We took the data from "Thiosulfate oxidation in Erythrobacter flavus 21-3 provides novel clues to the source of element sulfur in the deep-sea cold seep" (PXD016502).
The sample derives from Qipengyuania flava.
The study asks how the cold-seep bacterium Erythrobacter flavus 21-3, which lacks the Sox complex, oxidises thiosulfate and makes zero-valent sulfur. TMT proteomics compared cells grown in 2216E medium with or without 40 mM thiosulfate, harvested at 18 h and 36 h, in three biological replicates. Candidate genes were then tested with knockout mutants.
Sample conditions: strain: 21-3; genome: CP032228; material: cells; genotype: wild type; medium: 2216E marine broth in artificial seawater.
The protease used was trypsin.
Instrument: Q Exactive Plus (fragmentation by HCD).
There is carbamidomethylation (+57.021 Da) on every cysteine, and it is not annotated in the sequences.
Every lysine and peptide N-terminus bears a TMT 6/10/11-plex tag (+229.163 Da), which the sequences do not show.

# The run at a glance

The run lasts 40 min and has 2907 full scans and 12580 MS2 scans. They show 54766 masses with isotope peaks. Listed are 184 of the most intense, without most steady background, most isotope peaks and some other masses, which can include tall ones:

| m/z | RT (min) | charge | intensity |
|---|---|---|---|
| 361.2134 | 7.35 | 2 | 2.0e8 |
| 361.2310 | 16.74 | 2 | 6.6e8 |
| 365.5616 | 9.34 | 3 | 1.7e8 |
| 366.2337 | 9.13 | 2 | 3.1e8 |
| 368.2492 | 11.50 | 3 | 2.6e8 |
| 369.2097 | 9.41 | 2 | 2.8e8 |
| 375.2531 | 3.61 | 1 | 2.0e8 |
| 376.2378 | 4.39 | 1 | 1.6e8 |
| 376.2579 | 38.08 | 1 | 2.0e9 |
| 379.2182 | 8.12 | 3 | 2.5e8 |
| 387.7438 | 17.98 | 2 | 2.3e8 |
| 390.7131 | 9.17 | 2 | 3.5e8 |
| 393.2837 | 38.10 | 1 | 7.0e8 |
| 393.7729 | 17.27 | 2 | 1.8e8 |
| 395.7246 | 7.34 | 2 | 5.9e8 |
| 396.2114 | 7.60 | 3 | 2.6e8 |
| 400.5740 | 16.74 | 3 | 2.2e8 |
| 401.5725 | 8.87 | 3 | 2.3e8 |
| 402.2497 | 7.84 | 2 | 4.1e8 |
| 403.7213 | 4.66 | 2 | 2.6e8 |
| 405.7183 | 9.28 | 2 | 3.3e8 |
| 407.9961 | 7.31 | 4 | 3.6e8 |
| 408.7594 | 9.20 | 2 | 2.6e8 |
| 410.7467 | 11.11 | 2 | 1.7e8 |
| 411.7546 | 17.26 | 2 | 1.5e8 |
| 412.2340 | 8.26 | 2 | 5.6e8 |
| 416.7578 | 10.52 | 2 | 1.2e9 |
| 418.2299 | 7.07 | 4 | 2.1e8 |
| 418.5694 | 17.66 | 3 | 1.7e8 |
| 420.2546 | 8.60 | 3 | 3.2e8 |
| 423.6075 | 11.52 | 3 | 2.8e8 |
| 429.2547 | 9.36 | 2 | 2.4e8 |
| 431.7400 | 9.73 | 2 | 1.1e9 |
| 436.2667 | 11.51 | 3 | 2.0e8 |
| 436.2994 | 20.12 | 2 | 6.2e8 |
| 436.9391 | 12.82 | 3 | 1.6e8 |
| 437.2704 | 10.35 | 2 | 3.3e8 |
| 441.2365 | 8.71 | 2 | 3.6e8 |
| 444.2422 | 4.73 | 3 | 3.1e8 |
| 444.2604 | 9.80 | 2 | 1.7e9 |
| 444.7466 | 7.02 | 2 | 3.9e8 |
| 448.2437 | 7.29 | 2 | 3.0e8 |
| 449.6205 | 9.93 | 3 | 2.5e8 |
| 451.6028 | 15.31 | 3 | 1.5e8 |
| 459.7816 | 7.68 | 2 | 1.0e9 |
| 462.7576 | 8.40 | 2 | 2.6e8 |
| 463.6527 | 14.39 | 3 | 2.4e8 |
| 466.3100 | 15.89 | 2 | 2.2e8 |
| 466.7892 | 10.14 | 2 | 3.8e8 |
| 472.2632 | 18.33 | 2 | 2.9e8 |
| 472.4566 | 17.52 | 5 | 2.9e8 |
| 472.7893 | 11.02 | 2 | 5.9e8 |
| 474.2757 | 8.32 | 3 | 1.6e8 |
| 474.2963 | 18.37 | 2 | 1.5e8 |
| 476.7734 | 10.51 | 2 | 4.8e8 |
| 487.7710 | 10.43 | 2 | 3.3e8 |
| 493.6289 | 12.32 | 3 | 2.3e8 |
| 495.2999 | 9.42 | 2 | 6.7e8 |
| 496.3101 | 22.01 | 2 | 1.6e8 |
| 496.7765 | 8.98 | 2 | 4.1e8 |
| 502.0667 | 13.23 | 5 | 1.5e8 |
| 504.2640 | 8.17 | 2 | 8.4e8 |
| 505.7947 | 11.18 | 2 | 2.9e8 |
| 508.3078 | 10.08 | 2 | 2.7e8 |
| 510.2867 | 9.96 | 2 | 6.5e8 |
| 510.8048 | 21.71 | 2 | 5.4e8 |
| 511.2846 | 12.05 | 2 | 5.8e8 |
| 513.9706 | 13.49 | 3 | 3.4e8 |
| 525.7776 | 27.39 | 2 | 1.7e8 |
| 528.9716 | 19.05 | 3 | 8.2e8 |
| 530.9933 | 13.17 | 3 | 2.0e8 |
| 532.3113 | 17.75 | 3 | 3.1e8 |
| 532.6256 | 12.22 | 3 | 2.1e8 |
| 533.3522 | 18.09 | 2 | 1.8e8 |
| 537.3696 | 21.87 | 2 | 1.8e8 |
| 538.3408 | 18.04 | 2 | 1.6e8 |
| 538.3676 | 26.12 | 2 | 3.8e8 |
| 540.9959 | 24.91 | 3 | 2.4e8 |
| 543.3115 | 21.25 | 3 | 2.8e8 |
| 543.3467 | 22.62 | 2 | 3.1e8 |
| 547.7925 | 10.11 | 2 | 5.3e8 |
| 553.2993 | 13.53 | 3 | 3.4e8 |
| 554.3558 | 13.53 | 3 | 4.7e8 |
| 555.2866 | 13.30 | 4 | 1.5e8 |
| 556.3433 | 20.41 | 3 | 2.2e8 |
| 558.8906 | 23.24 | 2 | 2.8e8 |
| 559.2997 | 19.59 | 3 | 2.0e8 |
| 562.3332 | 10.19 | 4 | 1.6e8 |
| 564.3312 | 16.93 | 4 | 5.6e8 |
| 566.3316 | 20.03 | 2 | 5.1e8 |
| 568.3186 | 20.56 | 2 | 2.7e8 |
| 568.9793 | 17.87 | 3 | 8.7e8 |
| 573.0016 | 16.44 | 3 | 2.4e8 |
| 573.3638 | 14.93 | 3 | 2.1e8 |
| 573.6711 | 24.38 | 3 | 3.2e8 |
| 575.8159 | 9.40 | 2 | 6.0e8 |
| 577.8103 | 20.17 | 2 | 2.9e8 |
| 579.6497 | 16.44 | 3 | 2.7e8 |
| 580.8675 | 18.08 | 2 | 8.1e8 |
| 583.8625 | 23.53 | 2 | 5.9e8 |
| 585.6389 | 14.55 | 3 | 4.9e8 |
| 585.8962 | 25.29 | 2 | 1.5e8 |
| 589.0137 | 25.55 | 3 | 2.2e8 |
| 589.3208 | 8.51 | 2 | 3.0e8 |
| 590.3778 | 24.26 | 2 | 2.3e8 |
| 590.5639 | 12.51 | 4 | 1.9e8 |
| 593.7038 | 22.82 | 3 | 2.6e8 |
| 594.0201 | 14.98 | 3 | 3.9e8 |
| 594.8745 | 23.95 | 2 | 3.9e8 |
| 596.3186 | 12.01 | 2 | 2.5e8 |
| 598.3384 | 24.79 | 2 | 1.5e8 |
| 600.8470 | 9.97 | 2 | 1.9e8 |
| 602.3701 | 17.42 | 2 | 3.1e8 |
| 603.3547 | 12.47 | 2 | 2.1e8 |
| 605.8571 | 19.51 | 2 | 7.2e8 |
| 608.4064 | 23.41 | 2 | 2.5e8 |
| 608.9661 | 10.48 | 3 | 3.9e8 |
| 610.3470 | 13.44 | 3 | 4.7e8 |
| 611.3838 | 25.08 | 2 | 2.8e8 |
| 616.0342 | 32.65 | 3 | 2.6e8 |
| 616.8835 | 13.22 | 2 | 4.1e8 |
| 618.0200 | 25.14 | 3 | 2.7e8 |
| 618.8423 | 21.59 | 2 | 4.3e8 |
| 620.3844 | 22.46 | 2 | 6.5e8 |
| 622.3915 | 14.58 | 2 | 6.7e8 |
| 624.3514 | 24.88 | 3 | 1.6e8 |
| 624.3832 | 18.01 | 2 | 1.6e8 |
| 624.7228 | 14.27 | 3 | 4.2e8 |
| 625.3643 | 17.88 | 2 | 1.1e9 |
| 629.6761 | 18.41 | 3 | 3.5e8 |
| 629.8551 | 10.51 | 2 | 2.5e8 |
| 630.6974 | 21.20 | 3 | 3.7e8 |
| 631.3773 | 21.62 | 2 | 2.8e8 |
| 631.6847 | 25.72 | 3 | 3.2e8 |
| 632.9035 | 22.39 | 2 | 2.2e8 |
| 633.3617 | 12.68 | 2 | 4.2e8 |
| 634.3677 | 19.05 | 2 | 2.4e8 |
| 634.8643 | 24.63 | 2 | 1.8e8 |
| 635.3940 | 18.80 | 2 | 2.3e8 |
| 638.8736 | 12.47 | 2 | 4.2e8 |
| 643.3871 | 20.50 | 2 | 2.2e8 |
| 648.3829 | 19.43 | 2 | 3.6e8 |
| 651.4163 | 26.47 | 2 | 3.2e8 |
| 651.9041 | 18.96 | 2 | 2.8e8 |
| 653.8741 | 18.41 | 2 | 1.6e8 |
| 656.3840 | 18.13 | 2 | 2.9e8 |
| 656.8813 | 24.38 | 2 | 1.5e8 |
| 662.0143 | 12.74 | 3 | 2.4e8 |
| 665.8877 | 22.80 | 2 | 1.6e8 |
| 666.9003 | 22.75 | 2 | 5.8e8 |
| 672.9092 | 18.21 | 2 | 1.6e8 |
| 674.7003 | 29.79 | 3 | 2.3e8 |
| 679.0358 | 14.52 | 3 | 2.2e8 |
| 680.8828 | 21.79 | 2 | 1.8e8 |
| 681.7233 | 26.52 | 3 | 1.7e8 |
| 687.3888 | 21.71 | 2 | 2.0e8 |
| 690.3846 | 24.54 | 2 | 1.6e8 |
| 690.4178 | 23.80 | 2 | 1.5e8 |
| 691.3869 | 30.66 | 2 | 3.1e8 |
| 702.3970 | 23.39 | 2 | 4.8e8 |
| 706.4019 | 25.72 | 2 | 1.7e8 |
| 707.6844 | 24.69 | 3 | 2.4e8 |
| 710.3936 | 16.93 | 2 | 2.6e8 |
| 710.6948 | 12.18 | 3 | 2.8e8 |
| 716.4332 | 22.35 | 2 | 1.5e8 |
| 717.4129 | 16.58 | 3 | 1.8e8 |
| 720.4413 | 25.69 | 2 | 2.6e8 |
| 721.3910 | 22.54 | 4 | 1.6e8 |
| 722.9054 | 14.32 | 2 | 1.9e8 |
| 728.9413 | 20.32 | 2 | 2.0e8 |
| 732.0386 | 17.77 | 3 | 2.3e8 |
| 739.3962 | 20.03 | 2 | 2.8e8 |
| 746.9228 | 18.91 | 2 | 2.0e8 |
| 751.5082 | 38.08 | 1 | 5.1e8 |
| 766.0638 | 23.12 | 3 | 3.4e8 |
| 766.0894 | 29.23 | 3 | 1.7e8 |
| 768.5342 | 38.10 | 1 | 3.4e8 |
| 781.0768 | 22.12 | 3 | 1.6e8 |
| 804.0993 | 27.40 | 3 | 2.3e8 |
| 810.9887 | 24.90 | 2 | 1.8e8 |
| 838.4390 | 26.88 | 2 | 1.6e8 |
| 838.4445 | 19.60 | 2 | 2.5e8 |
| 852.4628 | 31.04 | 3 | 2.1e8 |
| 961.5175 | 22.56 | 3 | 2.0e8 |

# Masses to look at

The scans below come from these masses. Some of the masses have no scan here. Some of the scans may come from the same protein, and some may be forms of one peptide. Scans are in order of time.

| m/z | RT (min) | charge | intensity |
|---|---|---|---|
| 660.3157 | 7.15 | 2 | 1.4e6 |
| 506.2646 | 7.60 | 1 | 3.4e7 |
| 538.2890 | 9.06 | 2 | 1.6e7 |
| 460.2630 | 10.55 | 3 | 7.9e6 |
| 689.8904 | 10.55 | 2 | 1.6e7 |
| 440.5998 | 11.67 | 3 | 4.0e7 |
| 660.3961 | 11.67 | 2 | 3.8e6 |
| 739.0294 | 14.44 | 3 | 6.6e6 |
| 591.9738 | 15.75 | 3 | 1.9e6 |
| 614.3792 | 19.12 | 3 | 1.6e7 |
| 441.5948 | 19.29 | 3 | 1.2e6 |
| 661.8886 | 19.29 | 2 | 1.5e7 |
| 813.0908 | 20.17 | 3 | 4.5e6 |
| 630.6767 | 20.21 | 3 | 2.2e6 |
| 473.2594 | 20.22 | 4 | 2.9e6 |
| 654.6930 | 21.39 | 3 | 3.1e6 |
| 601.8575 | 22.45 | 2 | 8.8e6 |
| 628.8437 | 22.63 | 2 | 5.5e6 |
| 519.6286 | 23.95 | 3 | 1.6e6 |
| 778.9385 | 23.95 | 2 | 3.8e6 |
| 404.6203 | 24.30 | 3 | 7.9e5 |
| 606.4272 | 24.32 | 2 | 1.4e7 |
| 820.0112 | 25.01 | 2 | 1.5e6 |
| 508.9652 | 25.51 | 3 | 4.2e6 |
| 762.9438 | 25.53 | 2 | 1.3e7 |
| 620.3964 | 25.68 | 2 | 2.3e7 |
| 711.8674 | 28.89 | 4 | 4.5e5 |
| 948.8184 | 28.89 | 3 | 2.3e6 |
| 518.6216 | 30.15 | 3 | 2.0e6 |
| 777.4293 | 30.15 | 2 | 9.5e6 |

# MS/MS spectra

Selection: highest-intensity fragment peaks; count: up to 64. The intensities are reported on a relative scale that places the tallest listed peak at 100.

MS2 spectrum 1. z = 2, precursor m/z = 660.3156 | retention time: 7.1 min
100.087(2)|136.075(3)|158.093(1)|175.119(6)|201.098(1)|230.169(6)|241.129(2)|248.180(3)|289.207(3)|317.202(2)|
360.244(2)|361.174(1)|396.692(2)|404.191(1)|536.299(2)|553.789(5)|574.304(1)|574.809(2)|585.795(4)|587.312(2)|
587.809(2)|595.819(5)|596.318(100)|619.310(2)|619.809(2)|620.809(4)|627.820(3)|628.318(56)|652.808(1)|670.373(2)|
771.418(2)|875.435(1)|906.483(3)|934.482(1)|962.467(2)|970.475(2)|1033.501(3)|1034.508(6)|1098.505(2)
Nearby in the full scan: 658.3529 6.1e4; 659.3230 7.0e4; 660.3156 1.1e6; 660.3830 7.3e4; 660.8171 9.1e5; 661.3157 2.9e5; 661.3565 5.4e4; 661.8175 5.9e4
Suggested sequence: SAM[Oxidation]QATYM[Oxidation]R
Assignment confidence: 0.90
Alternatives: -
Fragment ions: {"y1": 175.119, "b1": 317.202, "y1-NH3": 158.093, "b5-CH4SO": 670.373, "b6-CH4SO": 771.418, "b7-CH4SO": 934.482, "a1": 289.207, "a2": 360.244, "precursor-CH4SO(2+)": 628.318, "Imm-Y": 136.075, "cleaved tag": 230.169}

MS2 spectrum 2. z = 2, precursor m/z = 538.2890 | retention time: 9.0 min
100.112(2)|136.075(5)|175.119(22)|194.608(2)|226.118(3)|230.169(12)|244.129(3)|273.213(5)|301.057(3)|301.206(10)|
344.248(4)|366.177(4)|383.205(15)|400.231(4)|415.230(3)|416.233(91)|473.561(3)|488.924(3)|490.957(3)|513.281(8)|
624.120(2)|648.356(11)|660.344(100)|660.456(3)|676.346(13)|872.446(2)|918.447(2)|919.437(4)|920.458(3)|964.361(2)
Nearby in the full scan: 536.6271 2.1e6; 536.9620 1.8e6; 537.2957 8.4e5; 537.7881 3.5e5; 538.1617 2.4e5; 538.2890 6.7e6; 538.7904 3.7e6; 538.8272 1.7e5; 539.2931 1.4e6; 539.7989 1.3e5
Suggested sequence: ADPYPQR
Assignment confidence: 0.60
Alternatives: -
Fragment ions: {"y1": 175.119, "y3": 400.231, "y5": 660.344, "b1": 301.206, "b2": 416.233, "b3": 513.281, "b4": 676.346, "y3-NH3": 383.205, "a1": 273.213, "a4": 648.356, "internal PQ": 226.118, "Imm-Y": 136.075, "cleaved tag": 230.169}

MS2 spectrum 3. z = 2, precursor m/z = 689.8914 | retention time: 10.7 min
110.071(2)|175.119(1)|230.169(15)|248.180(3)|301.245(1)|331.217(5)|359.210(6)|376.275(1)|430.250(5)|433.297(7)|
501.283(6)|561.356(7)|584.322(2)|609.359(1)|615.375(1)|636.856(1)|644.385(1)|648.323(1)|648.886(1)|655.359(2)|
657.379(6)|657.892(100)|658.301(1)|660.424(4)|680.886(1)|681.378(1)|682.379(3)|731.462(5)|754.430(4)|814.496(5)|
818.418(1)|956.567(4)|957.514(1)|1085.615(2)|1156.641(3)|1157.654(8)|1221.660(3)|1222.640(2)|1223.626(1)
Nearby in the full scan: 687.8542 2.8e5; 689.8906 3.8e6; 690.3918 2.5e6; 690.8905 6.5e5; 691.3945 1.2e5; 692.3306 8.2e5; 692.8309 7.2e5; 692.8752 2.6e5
Suggested sequence: EAAM[Oxidation]AVQGK
Assignment confidence: 0.99
Alternatives: -
Fragment ions: {"y1": 376.275, "y2": 433.297, "y3": 561.356, "y4": 660.424, "y5": 731.462, "b1": 359.210, "b2": 430.250, "b3": 501.283, "b4": 648.323, "b6": 818.418, "y6-CH4SO": 814.496, "y8-CH4SO": 956.567, "b4-CH4SO": 584.322, "b5-CH4SO": 655.359, "b6-CH4SO": 754.430, "a1": 331.217, "precursor-CH4SO(2+)": 657.892, "precursor-H2O(2+)": 680.886, "precursor-NH3(2+)": 681.378, "cleaved tag": 230.169}

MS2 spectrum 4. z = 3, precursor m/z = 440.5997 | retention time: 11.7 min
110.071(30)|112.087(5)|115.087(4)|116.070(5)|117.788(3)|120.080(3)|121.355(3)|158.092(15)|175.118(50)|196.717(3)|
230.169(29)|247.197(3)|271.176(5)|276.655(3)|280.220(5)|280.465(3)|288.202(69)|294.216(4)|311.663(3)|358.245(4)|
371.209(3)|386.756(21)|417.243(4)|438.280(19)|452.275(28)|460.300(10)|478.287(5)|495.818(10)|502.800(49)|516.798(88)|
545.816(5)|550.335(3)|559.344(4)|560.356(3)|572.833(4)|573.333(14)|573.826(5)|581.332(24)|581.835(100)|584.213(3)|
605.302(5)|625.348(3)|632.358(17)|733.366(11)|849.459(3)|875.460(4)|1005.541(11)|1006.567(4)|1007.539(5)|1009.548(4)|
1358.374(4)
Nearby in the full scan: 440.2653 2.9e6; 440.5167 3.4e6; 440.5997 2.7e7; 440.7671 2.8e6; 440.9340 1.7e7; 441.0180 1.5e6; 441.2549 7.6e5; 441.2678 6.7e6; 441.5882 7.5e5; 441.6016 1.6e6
Suggested sequence: KQGMELR
Assignment confidence: 0.99
Alternatives: -
Fragment ions: {"y1": 175.118, "y2": 288.202, "y3": 417.243, "y5": 605.302, "y6": 733.366, "b1(2+)": 294.216, "b2(2+)": 358.245, "b3(2+)": 386.756, "b4(2+)": 452.275, "b5(2+)": 516.798, "b6(2+)": 573.333, "y1-NH3": 158.092, "y2-NH3": 271.176, "Imm-R-NH3": 112.087, "cleaved tag": 230.169}

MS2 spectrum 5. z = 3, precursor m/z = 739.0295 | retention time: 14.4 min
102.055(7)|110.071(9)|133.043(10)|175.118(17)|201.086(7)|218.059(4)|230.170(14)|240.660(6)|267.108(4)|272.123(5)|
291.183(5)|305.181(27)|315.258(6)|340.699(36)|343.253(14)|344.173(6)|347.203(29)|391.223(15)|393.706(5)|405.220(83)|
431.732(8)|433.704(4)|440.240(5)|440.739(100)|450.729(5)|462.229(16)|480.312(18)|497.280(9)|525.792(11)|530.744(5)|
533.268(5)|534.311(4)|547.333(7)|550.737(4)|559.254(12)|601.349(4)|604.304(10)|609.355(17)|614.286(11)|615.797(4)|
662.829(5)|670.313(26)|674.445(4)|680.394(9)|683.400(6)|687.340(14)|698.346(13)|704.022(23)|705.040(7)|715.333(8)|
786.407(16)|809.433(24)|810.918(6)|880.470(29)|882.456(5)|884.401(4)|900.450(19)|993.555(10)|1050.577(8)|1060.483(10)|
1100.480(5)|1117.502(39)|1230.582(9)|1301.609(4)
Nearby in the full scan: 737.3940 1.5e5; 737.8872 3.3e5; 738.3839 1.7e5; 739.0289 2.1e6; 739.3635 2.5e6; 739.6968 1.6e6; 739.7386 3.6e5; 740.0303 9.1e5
Suggested sequence: unknown

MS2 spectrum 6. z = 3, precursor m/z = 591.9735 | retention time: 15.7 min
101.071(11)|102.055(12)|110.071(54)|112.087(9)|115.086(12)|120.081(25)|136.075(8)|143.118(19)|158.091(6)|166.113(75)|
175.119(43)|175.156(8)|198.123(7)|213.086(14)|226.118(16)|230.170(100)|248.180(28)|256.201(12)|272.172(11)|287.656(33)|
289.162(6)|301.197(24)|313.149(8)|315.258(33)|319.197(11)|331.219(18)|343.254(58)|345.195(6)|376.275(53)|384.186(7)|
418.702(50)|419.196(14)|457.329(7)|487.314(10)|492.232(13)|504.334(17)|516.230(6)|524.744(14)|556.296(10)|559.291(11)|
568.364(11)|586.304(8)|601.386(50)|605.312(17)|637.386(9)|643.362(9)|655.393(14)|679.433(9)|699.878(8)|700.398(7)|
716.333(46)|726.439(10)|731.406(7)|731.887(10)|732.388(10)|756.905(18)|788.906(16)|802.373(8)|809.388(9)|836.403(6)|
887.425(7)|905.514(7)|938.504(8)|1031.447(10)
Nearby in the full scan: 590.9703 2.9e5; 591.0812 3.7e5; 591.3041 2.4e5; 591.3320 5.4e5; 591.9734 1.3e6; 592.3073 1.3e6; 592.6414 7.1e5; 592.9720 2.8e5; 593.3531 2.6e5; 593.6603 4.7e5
Suggested sequence: IPQSAPDFDQDRR
Assignment confidence: 0.99
Alternatives: -
Fragment ions: {"y1": 175.119, "y2": 331.219, "y2(2+)": 166.113, "y4(2+)": 287.656, "y6": 836.403, "y6(2+)": 418.702, "y8(2+)": 524.744, "y12(2+)": 716.333, "b1": 343.254, "b3": 568.364, "b4": 655.393, "b5": 726.439, "b7": 938.504, "y1-NH3": 158.091, "y4-H2O": 556.296, "y8-NH3": 1031.447, "y8-NH3(2+)": 516.230, "b4-H2O": 637.386, "a1": 315.258, "internal PQ-CO": 198.123, "internal PD": 213.086, "internal PQ": 226.118, "internal PQS": 313.149, "internal PQSA": 384.186, "Imm-Q": 101.071, "Imm-R-NH3": 112.087, "Imm-F": 120.081, "cleaved tag": 230.170}

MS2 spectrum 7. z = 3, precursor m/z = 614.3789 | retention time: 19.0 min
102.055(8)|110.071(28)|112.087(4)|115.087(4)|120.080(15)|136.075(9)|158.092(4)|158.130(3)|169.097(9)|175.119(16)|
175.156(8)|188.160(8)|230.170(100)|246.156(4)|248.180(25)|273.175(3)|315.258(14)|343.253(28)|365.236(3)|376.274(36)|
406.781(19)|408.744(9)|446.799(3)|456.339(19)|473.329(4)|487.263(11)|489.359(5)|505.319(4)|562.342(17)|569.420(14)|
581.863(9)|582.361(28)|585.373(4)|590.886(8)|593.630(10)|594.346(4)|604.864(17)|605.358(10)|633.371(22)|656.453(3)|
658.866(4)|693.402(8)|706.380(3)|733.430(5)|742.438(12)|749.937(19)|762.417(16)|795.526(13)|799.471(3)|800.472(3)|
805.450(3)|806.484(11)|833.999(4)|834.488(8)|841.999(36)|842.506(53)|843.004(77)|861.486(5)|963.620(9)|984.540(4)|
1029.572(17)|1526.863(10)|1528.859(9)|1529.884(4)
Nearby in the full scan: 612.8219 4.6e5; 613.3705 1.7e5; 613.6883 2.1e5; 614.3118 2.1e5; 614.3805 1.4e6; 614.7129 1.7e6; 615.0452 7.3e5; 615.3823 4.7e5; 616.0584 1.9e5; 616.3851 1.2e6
Suggested sequence: LILSRPAVEAGEK
Assignment confidence: 0.99
Alternatives: -
Fragment ions: {"y1": 376.274, "y2": 505.319, "y3": 562.342, "y4": 633.371, "y5": 762.417, "y6": 861.486, "y8": 1029.572, "y11(2+)": 693.402, "y12(2+)": 749.937, "b1": 343.253, "b2": 456.339, "b3": 569.420, "b4": 656.453, "b5(2+)": 406.781, "b12(2+)": 733.430, "b5-NH3": 795.526, "b6-NH3(2+)": 446.799, "b7-NH3": 963.620, "a1": 315.258, "Imm-E": 102.055, "Imm-R-NH3": 112.087, "cleaved tag": 230.170}

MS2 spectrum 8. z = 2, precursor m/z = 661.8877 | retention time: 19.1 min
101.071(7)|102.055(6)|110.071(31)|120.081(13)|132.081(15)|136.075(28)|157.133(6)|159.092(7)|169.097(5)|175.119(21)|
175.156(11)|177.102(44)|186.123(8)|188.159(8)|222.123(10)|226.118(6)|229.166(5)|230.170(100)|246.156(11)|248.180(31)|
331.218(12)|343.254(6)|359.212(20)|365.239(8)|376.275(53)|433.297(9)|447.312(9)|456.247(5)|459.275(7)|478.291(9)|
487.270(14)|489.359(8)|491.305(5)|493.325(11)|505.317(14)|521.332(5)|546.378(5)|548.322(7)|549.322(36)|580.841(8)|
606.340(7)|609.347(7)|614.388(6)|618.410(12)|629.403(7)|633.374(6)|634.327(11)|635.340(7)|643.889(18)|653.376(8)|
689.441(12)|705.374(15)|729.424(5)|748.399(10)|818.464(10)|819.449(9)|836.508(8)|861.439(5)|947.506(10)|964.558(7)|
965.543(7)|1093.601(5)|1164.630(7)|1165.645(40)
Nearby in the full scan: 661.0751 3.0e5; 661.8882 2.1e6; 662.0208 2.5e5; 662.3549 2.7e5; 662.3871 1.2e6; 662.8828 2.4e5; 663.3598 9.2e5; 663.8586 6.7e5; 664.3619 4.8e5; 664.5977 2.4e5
Suggested sequence: EQFALEK
Assignment confidence: 0.99
Alternatives: -
Fragment ions: {"y1": 376.275, "y2": 505.317, "y3": 618.410, "y4": 689.441, "y5": 836.508, "y6": 964.558, "b1": 359.212, "b2": 487.270, "b4": 705.374, "b5": 818.464, "b6": 947.506, "a1": 331.218, "a2": 459.275, "a3": 606.340, "precursor-NH3(2+)": 653.376, "Imm-Q": 101.071, "Imm-E": 102.055, "Imm-F": 120.081, "cleaved tag": 230.170}

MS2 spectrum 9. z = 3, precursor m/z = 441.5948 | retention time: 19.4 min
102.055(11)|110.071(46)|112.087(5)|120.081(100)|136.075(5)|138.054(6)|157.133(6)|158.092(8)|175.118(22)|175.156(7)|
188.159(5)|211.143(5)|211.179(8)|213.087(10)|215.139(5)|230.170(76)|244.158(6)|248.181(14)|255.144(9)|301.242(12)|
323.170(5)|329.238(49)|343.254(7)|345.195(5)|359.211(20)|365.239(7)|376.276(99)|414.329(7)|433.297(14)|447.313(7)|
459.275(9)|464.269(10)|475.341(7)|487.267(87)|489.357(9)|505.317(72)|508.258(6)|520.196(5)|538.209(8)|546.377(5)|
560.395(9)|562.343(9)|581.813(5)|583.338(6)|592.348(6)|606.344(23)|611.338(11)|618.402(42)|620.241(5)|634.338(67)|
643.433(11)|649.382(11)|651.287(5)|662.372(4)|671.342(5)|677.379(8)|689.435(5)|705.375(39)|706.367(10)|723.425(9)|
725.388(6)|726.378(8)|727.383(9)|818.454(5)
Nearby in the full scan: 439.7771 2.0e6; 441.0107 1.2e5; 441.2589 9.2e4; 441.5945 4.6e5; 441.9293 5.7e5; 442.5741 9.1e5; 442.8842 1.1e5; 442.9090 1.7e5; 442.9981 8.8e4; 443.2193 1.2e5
The same neutral mass as scan 8, in a different charge state and at about the same time. The peaks in common include that scan's b1, b2, b4, b5, y1, y2, y3 and y4.
Suggested sequence: EQFALEK
Assignment confidence: 0.99
Alternatives: -
Fragment ions: {"y1": 376.276, "y2": 505.317, "y3": 618.402, "y4": 689.435, "b1": 359.211, "b2": 487.267, "b3": 634.338, "b4": 705.375, "b5": 818.454, "y2-H2O(2+)": 244.158, "a2": 459.275, "a3": 606.344, "a4": 677.379, "Imm-E": 102.055, "Imm-F": 120.081, "cleaved tag": 230.170}

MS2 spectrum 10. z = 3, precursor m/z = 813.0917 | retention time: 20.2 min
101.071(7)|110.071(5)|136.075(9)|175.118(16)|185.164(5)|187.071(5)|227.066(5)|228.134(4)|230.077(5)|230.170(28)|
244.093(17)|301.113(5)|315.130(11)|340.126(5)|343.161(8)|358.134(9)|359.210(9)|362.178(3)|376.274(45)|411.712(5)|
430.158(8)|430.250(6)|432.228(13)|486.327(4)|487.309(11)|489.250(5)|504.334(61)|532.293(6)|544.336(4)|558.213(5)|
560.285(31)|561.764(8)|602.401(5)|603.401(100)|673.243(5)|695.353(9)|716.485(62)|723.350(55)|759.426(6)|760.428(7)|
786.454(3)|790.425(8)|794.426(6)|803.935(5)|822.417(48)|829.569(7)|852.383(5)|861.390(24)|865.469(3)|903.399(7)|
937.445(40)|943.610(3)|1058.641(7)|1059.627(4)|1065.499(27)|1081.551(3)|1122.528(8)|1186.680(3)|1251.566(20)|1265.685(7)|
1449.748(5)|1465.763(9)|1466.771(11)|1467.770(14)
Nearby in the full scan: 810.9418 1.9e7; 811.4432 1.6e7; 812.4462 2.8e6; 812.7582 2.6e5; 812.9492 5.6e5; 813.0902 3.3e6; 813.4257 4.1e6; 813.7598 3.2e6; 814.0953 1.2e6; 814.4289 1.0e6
Suggested sequence: SDGAYVDQGEQDNLIVQK
Assignment confidence: 0.99
Alternatives: -
Fragment ions: {"y1": 376.274, "y2": 504.334, "y3": 603.401, "y4": 716.485, "y5": 829.569, "y6": 943.610, "y7": 1058.641, "b2": 432.228, "b3": 489.250, "b4": 560.285, "b5": 723.350, "b6": 822.417, "b7": 937.445, "b8": 1065.499, "b9": 1122.528, "b10": 1251.566, "y2-NH3": 487.309, "a4": 532.293, "a5": 695.353, "a6": 794.426, "internal GE": 187.071, "internal NL": 228.134, "internal DN": 230.077, "internal DQ": 244.093, "internal DQG": 301.113, "internal QGE": 315.130, "internal VDQ": 343.161, "internal QDN": 358.134, "internal DQGE": 430.158, "Imm-Q": 101.071, "Imm-Y": 136.075, "cleaved tag": 230.170}

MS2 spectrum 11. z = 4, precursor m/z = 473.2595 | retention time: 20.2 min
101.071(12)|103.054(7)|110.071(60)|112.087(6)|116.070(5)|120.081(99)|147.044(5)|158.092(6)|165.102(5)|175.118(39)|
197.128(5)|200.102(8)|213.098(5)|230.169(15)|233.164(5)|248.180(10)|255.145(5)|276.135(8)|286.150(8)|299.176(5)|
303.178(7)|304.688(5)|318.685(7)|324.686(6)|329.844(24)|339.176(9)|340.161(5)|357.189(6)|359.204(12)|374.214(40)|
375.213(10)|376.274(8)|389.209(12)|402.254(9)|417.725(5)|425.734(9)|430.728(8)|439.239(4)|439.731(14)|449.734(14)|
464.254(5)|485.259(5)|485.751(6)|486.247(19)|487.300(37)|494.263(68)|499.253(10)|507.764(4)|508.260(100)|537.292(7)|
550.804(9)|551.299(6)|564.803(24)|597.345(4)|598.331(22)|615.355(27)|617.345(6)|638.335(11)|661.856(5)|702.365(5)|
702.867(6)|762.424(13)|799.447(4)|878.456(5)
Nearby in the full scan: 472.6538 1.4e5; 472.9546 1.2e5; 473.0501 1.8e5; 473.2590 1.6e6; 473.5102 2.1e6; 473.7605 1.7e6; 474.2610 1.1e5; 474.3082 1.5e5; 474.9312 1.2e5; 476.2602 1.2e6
Suggested sequence: FRDETHLFQIAQR
Assignment confidence: 0.99
Alternatives: -
Fragment ions: {"y1": 175.118, "y2": 303.178, "y3": 374.214, "y4": 487.300, "y5": 615.355, "y6": 762.424, "b3(2+)": 324.686, "b4(2+)": 389.209, "b5": 878.456, "b5(2+)": 439.731, "b6(2+)": 508.260, "b6(3+)": 339.176, "b7(2+)": 564.803, "b8(2+)": 638.335, "b9(2+)": 702.365, "y1-NH3": 158.092, "y2-NH3": 286.150, "y3-NH3": 357.189, "y5-NH3": 598.331, "b5-H2O(2+)": 430.728, "b6-H2O(2+)": 499.253, "internal AQ": 200.102, "internal FQ": 276.135, "Imm-Q": 101.071, "Imm-H": 110.071, "Imm-R-NH3": 112.087, "Imm-F": 120.081, "cleaved tag": 230.169, "b9(2+) iso1": 702.867}

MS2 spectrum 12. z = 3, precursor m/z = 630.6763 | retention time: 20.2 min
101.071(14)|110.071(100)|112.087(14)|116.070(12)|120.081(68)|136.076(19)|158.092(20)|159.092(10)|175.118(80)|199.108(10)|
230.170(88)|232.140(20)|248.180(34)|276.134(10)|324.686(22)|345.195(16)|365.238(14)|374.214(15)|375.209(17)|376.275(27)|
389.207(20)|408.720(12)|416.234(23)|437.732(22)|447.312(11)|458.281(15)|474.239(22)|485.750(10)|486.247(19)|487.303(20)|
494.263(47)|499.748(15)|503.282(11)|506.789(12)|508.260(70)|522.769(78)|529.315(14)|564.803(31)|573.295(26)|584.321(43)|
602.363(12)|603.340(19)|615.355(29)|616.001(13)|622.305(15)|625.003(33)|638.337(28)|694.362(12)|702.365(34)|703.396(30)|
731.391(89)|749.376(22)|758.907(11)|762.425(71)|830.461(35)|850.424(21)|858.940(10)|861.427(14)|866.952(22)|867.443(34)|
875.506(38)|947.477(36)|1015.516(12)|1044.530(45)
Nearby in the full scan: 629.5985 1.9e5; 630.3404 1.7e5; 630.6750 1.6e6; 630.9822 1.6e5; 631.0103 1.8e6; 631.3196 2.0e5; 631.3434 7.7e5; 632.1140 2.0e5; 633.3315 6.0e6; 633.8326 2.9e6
Same neutral mass as scan 11, at another charge and at about the same time. Recurring here: that scan's b6(2+), b7(2+), b8(2+), b9(2+), y1, y3, y5 and y6.
Suggested sequence: FRDETHLFQIAQR
Assignment confidence: 0.99
Alternatives: -
Fragment ions: {"y1": 175.118, "y3": 374.214, "y5": 615.355, "y6": 762.425, "y7": 875.506, "y8(2+)": 506.789, "b3(2+)": 324.686, "b4(2+)": 389.207, "b6": 1015.516, "b6(2+)": 508.260, "b7(2+)": 564.803, "b8(2+)": 638.337, "b9(2+)": 702.365, "b10(2+)": 758.907, "y1-NH3": 158.092, "b5-NH3": 861.427, "b6-NH3(2+)": 499.748, "precursor-NH3(3+)": 625.003, "internal FQ": 276.134, "Imm-Q": 101.071, "Imm-H": 110.071, "Imm-R-NH3": 112.087, "Imm-F": 120.081, "cleaved tag": 230.170}

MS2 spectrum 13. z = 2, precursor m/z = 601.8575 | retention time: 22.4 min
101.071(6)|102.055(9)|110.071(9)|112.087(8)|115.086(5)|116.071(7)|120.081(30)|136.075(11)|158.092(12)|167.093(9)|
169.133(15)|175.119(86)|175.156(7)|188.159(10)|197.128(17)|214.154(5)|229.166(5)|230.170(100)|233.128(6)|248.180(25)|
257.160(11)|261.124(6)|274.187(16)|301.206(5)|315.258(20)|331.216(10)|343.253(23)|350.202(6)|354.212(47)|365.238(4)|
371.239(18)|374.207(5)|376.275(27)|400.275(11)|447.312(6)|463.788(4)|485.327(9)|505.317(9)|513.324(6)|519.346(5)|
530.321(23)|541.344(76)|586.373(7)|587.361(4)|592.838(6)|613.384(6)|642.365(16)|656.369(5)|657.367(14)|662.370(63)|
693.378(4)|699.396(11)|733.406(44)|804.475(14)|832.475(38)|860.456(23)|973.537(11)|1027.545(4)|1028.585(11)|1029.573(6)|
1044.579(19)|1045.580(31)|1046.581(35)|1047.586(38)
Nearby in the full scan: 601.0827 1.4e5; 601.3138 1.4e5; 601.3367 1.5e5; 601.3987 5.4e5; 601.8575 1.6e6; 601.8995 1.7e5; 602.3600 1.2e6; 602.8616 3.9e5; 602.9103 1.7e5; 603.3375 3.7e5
Suggested sequence: LGFDAVPVR
Assignment confidence: 0.99
Alternatives: -
Fragment ions: {"y1": 175.119, "y2": 274.187, "y3": 371.239, "y5": 541.344, "y6": 656.369, "y8": 860.456, "b1": 343.253, "b2": 400.275, "b4": 662.370, "b5": 733.406, "b6": 832.475, "y1-NH3": 158.092, "y2-NH3": 257.160, "y3-NH3": 354.212, "a1": 315.258, "a3": 519.346, "a6": 804.475, "internal VP-CO": 169.133, "internal VP": 197.128, "Imm-R-NH3": 112.087, "Imm-F": 120.081, "cleaved tag": 230.170}

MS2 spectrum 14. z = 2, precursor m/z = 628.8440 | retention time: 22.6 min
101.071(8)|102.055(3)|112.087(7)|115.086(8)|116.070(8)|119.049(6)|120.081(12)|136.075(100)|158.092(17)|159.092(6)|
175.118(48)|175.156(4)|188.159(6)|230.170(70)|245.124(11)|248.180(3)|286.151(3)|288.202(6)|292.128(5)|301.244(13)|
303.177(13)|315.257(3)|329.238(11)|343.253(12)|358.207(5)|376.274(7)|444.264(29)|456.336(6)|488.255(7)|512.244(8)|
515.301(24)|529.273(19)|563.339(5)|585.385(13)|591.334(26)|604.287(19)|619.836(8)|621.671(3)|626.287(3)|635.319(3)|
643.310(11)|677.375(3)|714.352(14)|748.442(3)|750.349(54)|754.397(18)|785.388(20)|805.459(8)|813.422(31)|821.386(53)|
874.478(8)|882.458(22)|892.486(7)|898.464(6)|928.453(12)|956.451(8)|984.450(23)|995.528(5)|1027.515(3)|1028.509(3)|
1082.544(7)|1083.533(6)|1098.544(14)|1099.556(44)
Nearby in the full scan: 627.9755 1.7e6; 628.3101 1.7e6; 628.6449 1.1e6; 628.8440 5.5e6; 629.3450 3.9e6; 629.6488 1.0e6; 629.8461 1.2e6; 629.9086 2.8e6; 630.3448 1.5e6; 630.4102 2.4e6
Suggested sequence: VDFYQLSR
Assignment confidence: 0.99
Alternatives: -
Fragment ions: {"y1": 175.118, "y6": 813.422, "y7": 928.453, "b1": 329.238, "b2": 444.264, "b3": 591.334, "b4": 754.397, "b5": 882.458, "b6": 995.528, "y1-NH3": 158.092, "y2-NH3": 245.124, "y3-NH3": 358.207, "a1": 301.244, "a3": 563.339, "precursor-H2O(2+)": 619.836, "Imm-Q": 101.071, "Imm-R-NH3": 112.087, "Imm-F": 120.081, "Imm-Y": 136.075, "cleaved tag": 230.170}

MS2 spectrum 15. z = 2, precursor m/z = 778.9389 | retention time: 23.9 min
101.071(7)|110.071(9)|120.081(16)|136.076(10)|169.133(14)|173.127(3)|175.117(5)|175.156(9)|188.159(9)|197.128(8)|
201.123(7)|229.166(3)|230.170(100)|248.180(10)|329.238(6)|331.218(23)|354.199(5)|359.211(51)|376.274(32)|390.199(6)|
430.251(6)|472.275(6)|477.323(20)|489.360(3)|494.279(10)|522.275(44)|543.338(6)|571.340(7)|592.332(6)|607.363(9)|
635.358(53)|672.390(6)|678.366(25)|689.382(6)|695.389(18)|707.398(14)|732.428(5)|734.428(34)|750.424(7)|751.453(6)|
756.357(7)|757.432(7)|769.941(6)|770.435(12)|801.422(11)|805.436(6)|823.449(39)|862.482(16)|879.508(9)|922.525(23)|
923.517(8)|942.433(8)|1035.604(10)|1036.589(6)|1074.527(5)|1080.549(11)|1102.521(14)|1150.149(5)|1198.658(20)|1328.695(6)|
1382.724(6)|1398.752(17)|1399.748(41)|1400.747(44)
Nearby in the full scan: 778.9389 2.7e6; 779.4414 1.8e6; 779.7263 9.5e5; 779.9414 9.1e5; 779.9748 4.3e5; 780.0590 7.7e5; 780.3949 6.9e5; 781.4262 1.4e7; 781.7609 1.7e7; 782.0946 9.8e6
Suggested sequence: EYLVQW[Dioxidation]TK
Assignment confidence: 0.90
Alternatives: -
Fragment ions: {"y1": 376.274, "y2": 477.323, "y3": 695.389, "y4": 823.449, "y5": 922.525, "y6": 1035.604, "y7": 1198.658, "b1": 359.211, "b2": 522.275, "b3": 635.358, "b4": 734.428, "b5": 862.482, "b6": 1080.549, "y3-NH3": 678.366, "y4-H2O": 805.436, "a1": 331.218, "a2": 494.279, "a3": 607.363, "precursor-H2O(2+)": 769.941, "Imm-Q": 101.071, "Imm-Y": 136.076, "cleaved tag": 230.170}

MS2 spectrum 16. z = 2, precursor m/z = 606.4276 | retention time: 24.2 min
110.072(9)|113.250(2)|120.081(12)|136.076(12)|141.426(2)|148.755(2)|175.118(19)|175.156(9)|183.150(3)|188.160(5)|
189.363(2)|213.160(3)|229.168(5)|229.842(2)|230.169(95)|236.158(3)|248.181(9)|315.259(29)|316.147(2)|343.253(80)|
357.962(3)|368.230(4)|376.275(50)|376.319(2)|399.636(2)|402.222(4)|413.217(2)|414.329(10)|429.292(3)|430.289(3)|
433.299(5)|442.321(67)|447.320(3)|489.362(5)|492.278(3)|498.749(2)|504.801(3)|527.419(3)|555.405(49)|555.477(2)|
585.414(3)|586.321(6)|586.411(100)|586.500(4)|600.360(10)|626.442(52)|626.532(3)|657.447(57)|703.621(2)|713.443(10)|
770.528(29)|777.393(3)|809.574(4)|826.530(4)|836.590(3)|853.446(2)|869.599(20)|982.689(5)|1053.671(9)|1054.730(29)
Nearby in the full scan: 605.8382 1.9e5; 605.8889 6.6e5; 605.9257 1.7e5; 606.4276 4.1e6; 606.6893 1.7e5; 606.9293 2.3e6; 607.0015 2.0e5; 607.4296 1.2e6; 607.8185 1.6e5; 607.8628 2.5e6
Suggested sequence: LVIAPIK
Assignment confidence: 0.99
Alternatives: -
Fragment ions: {"y1": 376.275, "y2": 489.362, "y3": 586.411, "y4": 657.447, "y5": 770.528, "y6": 869.599, "b1": 343.253, "b2": 442.321, "b3": 555.405, "b4": 626.442, "a1": 315.259, "a2": 414.329, "internal VI": 213.160, "cleaved tag": 230.169}

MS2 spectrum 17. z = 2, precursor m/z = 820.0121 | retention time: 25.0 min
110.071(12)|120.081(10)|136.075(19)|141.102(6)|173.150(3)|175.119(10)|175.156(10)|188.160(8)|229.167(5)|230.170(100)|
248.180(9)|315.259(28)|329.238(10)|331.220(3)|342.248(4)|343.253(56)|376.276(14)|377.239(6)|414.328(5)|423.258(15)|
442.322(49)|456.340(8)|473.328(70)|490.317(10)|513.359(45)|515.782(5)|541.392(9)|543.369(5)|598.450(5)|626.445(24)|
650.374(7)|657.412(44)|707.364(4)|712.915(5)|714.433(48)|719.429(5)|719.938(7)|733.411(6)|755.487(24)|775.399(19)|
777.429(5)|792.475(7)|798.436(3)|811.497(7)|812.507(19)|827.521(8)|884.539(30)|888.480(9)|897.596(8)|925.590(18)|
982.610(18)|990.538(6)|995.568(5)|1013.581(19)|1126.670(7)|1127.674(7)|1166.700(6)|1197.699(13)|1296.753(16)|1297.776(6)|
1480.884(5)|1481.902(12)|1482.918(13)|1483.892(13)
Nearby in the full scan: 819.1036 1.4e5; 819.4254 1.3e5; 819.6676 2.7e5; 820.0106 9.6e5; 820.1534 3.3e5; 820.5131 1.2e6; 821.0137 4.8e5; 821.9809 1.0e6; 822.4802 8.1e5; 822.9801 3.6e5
Suggested sequence: IVAIEGLGPSPK
Assignment confidence: 0.99
Alternatives: -
Fragment ions: {"y1": 376.276, "y2": 473.328, "y4": 657.412, "y5": 714.433, "y6": 827.521, "y7": 884.539, "y8": 1013.581, "y9": 1126.670, "y10": 1197.699, "b1": 343.253, "b2": 442.322, "b3": 513.359, "b4": 626.445, "b5": 755.487, "b6": 812.507, "b7": 925.590, "b8": 982.610, "b10": 1166.700, "y8-H2O": 995.568, "a1": 315.259, "a2": 414.328, "a4": 598.450, "a7": 897.596, "precursor-NH3(2+)": 811.497, "cleaved tag": 230.170, "y9 iso1": 1127.674}

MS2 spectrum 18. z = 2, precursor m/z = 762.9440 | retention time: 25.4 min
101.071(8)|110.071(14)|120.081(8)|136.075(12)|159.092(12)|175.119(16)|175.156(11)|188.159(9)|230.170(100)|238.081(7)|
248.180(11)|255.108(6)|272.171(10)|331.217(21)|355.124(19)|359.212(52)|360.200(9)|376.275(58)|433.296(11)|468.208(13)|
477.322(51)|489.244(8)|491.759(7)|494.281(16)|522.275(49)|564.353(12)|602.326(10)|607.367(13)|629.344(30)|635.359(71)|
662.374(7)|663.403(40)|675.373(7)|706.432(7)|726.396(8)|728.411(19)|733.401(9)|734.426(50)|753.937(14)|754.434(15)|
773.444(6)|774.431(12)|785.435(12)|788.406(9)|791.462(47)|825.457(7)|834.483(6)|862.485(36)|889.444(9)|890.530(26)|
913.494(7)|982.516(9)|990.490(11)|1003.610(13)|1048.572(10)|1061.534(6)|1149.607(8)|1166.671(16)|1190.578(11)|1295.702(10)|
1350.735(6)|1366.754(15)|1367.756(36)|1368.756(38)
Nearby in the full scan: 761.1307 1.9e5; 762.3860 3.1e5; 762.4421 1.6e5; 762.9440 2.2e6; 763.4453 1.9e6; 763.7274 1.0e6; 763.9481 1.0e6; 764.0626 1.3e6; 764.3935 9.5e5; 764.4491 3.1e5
Relative to scan 15, this peptide measures about 31.99 Da lighter. Recurring here: that scan's b1, b2, b3, b4, b5, y1 and y2. Shifted by that mass: that scan's b6 to 1048.572, y3 to 663.403, y4 to 791.462, y5 to 890.530, y6 to 1003.610.
Suggested sequence: EYLVQWTK
Assignment confidence: 0.99
Alternatives: -
Fragment ions: {"y1": 376.275, "y2": 477.322, "y3": 663.403, "y4": 791.462, "y5": 890.530, "y6": 1003.610, "y7": 1166.671, "b1": 359.212, "b2": 522.275, "b3": 635.359, "b4": 734.426, "b5": 862.485, "b6": 1048.572, "b7": 1149.607, "y4-H2O": 773.444, "y4-NH3": 774.431, "a1": 331.217, "a2": 494.281, "a3": 607.367, "a4": 706.432, "precursor-H2O(2+)": 753.937, "precursor-NH3(2+)": 754.434, "Imm-Q": 101.071, "Imm-Y": 136.075, "Imm-W": 159.092, "cleaved tag": 230.170}
Another precursor seems to contribute: GNIDVGQSVEATTWIEGGAR (3+, m/z 763.73): y1 175.119, y4 360.200, y5 489.244, y6 602.326, b4 629.344, b5 728.411, b6 785.435, y7 788.406, y8 889.444, b7 913.494, y10 1061.534, y11 1190.578

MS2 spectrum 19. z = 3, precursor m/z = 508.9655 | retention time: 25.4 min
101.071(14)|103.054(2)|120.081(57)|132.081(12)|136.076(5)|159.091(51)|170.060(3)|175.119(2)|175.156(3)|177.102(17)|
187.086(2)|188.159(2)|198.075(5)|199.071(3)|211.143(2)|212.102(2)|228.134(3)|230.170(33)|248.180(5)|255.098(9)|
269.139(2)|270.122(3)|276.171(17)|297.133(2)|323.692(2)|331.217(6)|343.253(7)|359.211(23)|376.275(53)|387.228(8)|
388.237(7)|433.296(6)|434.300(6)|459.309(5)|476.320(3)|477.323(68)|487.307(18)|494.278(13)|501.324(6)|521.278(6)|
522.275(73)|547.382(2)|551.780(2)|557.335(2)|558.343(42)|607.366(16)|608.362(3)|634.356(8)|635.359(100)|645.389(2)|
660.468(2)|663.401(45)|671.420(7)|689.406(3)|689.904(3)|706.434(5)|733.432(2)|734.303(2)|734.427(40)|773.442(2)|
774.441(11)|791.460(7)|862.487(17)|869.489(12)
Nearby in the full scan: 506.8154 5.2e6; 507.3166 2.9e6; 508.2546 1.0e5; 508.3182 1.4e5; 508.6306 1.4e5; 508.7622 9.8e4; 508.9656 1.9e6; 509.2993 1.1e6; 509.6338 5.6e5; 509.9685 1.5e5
Same neutral mass as scan 18, in a different charge state and at about the same time. The peaks in common include that scan's b2, b3, b4, b5, y1, y2, y3 and y4.
Suggested sequence: EYLVQWTK
Assignment confidence: 0.99
Alternatives: -
Fragment ions: {"y1": 376.275, "y2": 477.323, "y3": 663.401, "y4": 791.460, "b1": 359.211, "b2": 522.275, "b3": 635.359, "b4": 734.427, "b5": 862.487, "y2-H2O": 459.309, "y3-H2O": 645.389, "y3-NH3(2+)": 323.692, "y4-H2O": 773.442, "y4-H2O(2+)": 387.228, "a1": 331.217, "a2": 494.278, "a3": 607.366, "a4": 706.434, "internal VQ": 228.134, "Imm-Q": 101.071, "Imm-Y": 136.076, "Imm-W": 159.091, "cleaved tag": 230.170}

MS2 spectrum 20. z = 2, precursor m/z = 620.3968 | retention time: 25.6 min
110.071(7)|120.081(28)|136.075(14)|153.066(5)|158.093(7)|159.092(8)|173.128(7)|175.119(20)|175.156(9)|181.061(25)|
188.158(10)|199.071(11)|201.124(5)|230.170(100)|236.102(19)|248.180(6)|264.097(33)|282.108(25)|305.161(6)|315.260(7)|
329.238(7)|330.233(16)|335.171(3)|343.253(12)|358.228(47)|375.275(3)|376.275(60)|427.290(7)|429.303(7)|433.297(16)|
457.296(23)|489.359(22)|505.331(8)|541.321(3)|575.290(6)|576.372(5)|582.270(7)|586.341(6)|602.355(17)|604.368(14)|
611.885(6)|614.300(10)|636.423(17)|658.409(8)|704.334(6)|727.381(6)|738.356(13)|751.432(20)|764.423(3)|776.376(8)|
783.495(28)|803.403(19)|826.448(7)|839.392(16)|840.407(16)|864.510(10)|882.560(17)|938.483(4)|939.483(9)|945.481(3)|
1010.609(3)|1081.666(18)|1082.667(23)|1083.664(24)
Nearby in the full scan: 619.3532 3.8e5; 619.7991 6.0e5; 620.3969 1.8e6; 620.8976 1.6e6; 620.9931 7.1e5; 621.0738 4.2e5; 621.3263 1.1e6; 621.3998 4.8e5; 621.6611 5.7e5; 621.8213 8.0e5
Suggested sequence: no peptide assigned

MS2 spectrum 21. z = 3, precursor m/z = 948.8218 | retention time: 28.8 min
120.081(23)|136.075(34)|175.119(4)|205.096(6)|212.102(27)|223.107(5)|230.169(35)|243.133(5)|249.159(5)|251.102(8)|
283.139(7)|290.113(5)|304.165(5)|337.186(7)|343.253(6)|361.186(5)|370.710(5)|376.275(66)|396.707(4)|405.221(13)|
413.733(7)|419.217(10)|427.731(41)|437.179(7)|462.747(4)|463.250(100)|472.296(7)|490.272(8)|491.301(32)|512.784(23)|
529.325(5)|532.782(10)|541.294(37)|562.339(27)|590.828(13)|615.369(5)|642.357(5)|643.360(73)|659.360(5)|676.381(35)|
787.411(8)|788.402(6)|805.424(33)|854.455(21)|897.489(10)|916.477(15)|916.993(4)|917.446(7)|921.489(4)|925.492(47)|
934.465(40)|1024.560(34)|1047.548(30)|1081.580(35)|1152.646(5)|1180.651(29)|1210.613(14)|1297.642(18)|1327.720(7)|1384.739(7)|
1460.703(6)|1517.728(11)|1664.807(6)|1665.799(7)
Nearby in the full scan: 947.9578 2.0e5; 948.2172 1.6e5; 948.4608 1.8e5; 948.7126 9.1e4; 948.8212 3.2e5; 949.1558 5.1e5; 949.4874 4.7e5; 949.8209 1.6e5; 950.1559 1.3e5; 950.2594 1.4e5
Suggested sequence: IEGNPNAVGVFGYSYLEENADK
Assignment confidence: 0.99
Alternatives: -
Fragment ions: {"y1": 376.275, "y2": 491.301, "y3": 562.339, "y4": 676.381, "y5": 805.424, "y6": 934.465, "y7": 1047.548, "y8": 1210.613, "y9": 1297.642, "y10": 1460.703, "y11": 1517.728, "y12": 1664.807, "b1": 343.253, "b2": 472.296, "b4": 643.360, "b6": 854.455, "b7": 925.492, "b8": 1024.560, "b9": 1081.580, "b10": 1180.651, "b11": 1327.720, "b12": 1384.739, "y4-NH3": 659.360, "y5-H2O": 787.411, "y5-NH3": 788.402, "y6-NH3": 917.446, "a4": 615.369, "internal FG": 205.096, "internal NP": 212.102, "internal YS-CO": 223.107, "internal LE": 243.133, "internal YS": 251.102, "internal PNA": 283.139, "internal GVF": 304.165, "internal GVFG": 361.186, "Imm-F": 120.081, "Imm-Y": 136.075, "cleaved tag": 230.169, "y12 iso1": 1665.799}

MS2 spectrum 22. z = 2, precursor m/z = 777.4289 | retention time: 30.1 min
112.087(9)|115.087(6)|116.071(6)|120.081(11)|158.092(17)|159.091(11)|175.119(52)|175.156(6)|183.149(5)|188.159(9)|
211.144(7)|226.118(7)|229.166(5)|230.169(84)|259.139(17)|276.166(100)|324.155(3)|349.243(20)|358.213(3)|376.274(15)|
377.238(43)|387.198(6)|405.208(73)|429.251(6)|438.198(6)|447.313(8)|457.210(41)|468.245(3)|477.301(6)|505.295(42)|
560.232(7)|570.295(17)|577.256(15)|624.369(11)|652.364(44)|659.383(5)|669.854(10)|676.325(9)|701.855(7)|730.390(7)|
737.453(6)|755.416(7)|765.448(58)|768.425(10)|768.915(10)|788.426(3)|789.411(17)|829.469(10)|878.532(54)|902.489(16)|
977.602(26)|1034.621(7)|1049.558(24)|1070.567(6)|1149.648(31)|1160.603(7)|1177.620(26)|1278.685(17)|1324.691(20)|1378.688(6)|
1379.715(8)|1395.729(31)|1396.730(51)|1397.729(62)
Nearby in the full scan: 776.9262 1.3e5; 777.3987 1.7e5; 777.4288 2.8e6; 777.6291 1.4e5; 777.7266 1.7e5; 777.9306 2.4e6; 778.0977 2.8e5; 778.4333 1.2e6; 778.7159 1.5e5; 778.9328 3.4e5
Suggested sequence: FQFLLVGDETR
Assignment confidence: 0.99
Alternatives: -
Fragment ions: {"y1": 175.119, "y2": 276.166, "y3": 405.208, "y5": 577.256, "y6": 676.325, "y7": 789.411, "y8": 902.489, "y9": 1049.558, "y10": 1177.620, "b1": 377.238, "b2": 505.295, "b3": 652.364, "b4": 765.448, "b5": 878.532, "b6": 977.602, "b7": 1034.621, "b8": 1149.648, "b9": 1278.685, "y1-NH3": 158.092, "y2-NH3": 259.139, "y3-H2O": 387.198, "y5-NH3": 560.232, "a1": 349.243, "a2": 477.301, "a3": 624.369, "a4": 737.453, "precursor-H2O(2+)": 768.425, "precursor-NH3(2+)": 768.915, "Imm-R-NH3": 112.087, "Imm-F": 120.081, "cleaved tag": 230.169}

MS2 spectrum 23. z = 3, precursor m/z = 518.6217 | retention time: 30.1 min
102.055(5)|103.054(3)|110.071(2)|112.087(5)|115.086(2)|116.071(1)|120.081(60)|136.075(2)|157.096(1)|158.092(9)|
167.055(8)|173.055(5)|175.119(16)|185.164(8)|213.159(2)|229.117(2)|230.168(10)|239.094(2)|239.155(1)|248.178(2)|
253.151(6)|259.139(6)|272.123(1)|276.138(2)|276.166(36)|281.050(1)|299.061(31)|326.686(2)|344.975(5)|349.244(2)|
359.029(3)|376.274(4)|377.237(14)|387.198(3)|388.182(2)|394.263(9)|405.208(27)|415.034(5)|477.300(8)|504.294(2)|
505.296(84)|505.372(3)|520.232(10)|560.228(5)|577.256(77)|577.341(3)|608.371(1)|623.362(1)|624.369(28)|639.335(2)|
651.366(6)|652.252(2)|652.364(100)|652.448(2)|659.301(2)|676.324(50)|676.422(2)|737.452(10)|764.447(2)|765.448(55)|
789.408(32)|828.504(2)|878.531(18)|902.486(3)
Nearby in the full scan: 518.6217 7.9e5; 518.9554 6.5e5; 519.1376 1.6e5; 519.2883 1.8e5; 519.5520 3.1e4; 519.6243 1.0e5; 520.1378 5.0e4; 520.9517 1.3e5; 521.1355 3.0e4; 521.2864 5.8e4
The same neutral mass as scan 22, in a different charge state and at about the same time. Shared peaks include scan 22's b5, y1, y2, y3, y5, y6, y7 and y8.
Suggested sequence: FQFLLVGDETR
Assignment confidence: 0.99
Alternatives: -
Fragment ions: {"y1": 175.119, "y2": 276.166, "y3": 405.208, "y4": 520.232, "y5": 577.256, "y6": 676.324, "y7": 789.408, "y8": 902.486, "b1": 377.237, "b2": 505.296, "b3": 652.364, "b4": 765.448, "b5": 878.531, "y1-NH3": 158.092, "y2-NH3": 259.139, "y3-H2O": 387.198, "y3-NH3": 388.182, "y5-NH3": 560.228, "y6-NH3": 659.301, "a1": 349.244, "a2": 477.300, "a3": 624.369, "a4": 737.452, "internal VG": 157.096, "internal GD": 173.055, "internal LV-CO": 185.164, "internal LV": 213.159, "internal VGD": 272.123, "Imm-E": 102.055, "Imm-R-NH3": 112.087, "Imm-F": 120.081, "cleaved tag": 230.168}

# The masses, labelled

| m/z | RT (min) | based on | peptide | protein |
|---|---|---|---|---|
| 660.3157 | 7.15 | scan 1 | SAM[Oxidation]QATYM[Oxidation]R | PhoH-like protein (A0A3T1CKI1) |
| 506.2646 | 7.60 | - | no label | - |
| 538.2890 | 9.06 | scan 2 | ADPYPQR (uncertain) | Hydrolase (A0A222ERN0), if the peptide is right |
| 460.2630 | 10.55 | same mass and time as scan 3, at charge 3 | EAAM[Oxidation]AVQGK | Dihydrolipoyl dehydrogenase (A0A3T1CJW7) |
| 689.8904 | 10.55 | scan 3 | EAAM[Oxidation]AVQGK | Dihydrolipoyl dehydrogenase (A0A3T1CJW7) |
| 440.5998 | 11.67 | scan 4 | KQGMELR | Dihydrolipoyl dehydrogenase (A0A3T1CJW7) |
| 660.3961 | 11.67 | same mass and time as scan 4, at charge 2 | KQGMELR | Dihydrolipoyl dehydrogenase (A0A3T1CJW7) |
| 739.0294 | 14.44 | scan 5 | no label | - |
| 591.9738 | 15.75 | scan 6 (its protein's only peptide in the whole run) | IPQSAPDFDQDRR | PilZ domain-containing protein (A0A3T1CL70) (rests on one peptide) |
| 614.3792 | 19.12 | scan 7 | LILSRPAVEAGEK | PhoH-like protein (A0A3T1CKI1) |
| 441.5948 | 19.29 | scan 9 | EQFALEK | cpaF |
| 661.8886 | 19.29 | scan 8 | EQFALEK | cpaF |
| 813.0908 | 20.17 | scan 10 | SDGAYVDQGEQDNLIVQK | Phosphate ABC transporter substrate-binding protein (A0A3T1CID2) |
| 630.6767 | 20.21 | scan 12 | FRDETHLFQIAQR | cpaF |
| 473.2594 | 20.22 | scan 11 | FRDETHLFQIAQR | cpaF |
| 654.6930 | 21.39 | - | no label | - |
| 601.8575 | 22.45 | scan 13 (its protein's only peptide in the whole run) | LGFDAVPVR | der (rests on one peptide) |
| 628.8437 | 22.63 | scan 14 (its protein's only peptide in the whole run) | VDFYQLSR | DNA polymerase III subunit chi (A0A5P6NDZ7) (rests on one peptide) |
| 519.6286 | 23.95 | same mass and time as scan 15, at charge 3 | EYLVQW[Dioxidation]TK | Phosphate ABC transporter substrate-binding protein (A0A3T1CID2) |
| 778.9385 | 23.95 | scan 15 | EYLVQW[Dioxidation]TK | Phosphate ABC transporter substrate-binding protein (A0A3T1CID2) |
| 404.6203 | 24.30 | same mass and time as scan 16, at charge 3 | LVIAPIK | cpaF |
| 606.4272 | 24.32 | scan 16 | LVIAPIK | cpaF |
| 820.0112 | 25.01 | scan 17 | IVAIEGLGPSPK | Hydrolase (A0A222ERN0) |
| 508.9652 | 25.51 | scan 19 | EYLVQWTK | Phosphate ABC transporter substrate-binding protein (A0A3T1CID2) |
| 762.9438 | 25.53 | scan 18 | EYLVQWTK | Phosphate ABC transporter substrate-binding protein (A0A3T1CID2) |
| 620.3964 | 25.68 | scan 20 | no label | - |
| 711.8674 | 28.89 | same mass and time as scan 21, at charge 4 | IEGNPNAVGVFGYSYLEENADK | Phosphate ABC transporter substrate-binding protein (A0A3T1CID2) |
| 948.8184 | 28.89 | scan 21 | IEGNPNAVGVFGYSYLEENADK | Phosphate ABC transporter substrate-binding protein (A0A3T1CID2) |
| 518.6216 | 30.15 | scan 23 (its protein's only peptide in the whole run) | FQFLLVGDETR | plsX (rests on one peptide) |
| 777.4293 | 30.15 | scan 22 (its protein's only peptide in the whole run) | FQFLLVGDETR | plsX (rests on one peptide) |

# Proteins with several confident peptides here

- Scans 1 and 7: 2 peptides of PhoH-like protein (EKJ_22150, A0A3T1CKI1, Qipengyuania flava). These scans cover residues 141-149 and 187-199 of its 345 residues.
- Scans 3 and 4: 2 peptides of Dihydrolipoyl dehydrogenase (EKJ_20870, A0A3T1CJW7, Qipengyuania flava). These scans cover residues 226-232 and 457-465 of its 469 residues.
- Scans 8, 9, 11, 12 and 16: 3 peptides of CpaF family protein (cpaF, A0A3T1CH90, Qipengyuania flava). These scans cover residues 143-149 and 189-208 of its 507 residues.
- Scans 10, 15, 18, 19 and 21: 3 peptides of Phosphate ABC transporter substrate-binding protein (D0Y83_10055, A0A3T1CID2, Qipengyuania flava). These scans cover residues 218-257 and 301-308 of its 348 residues.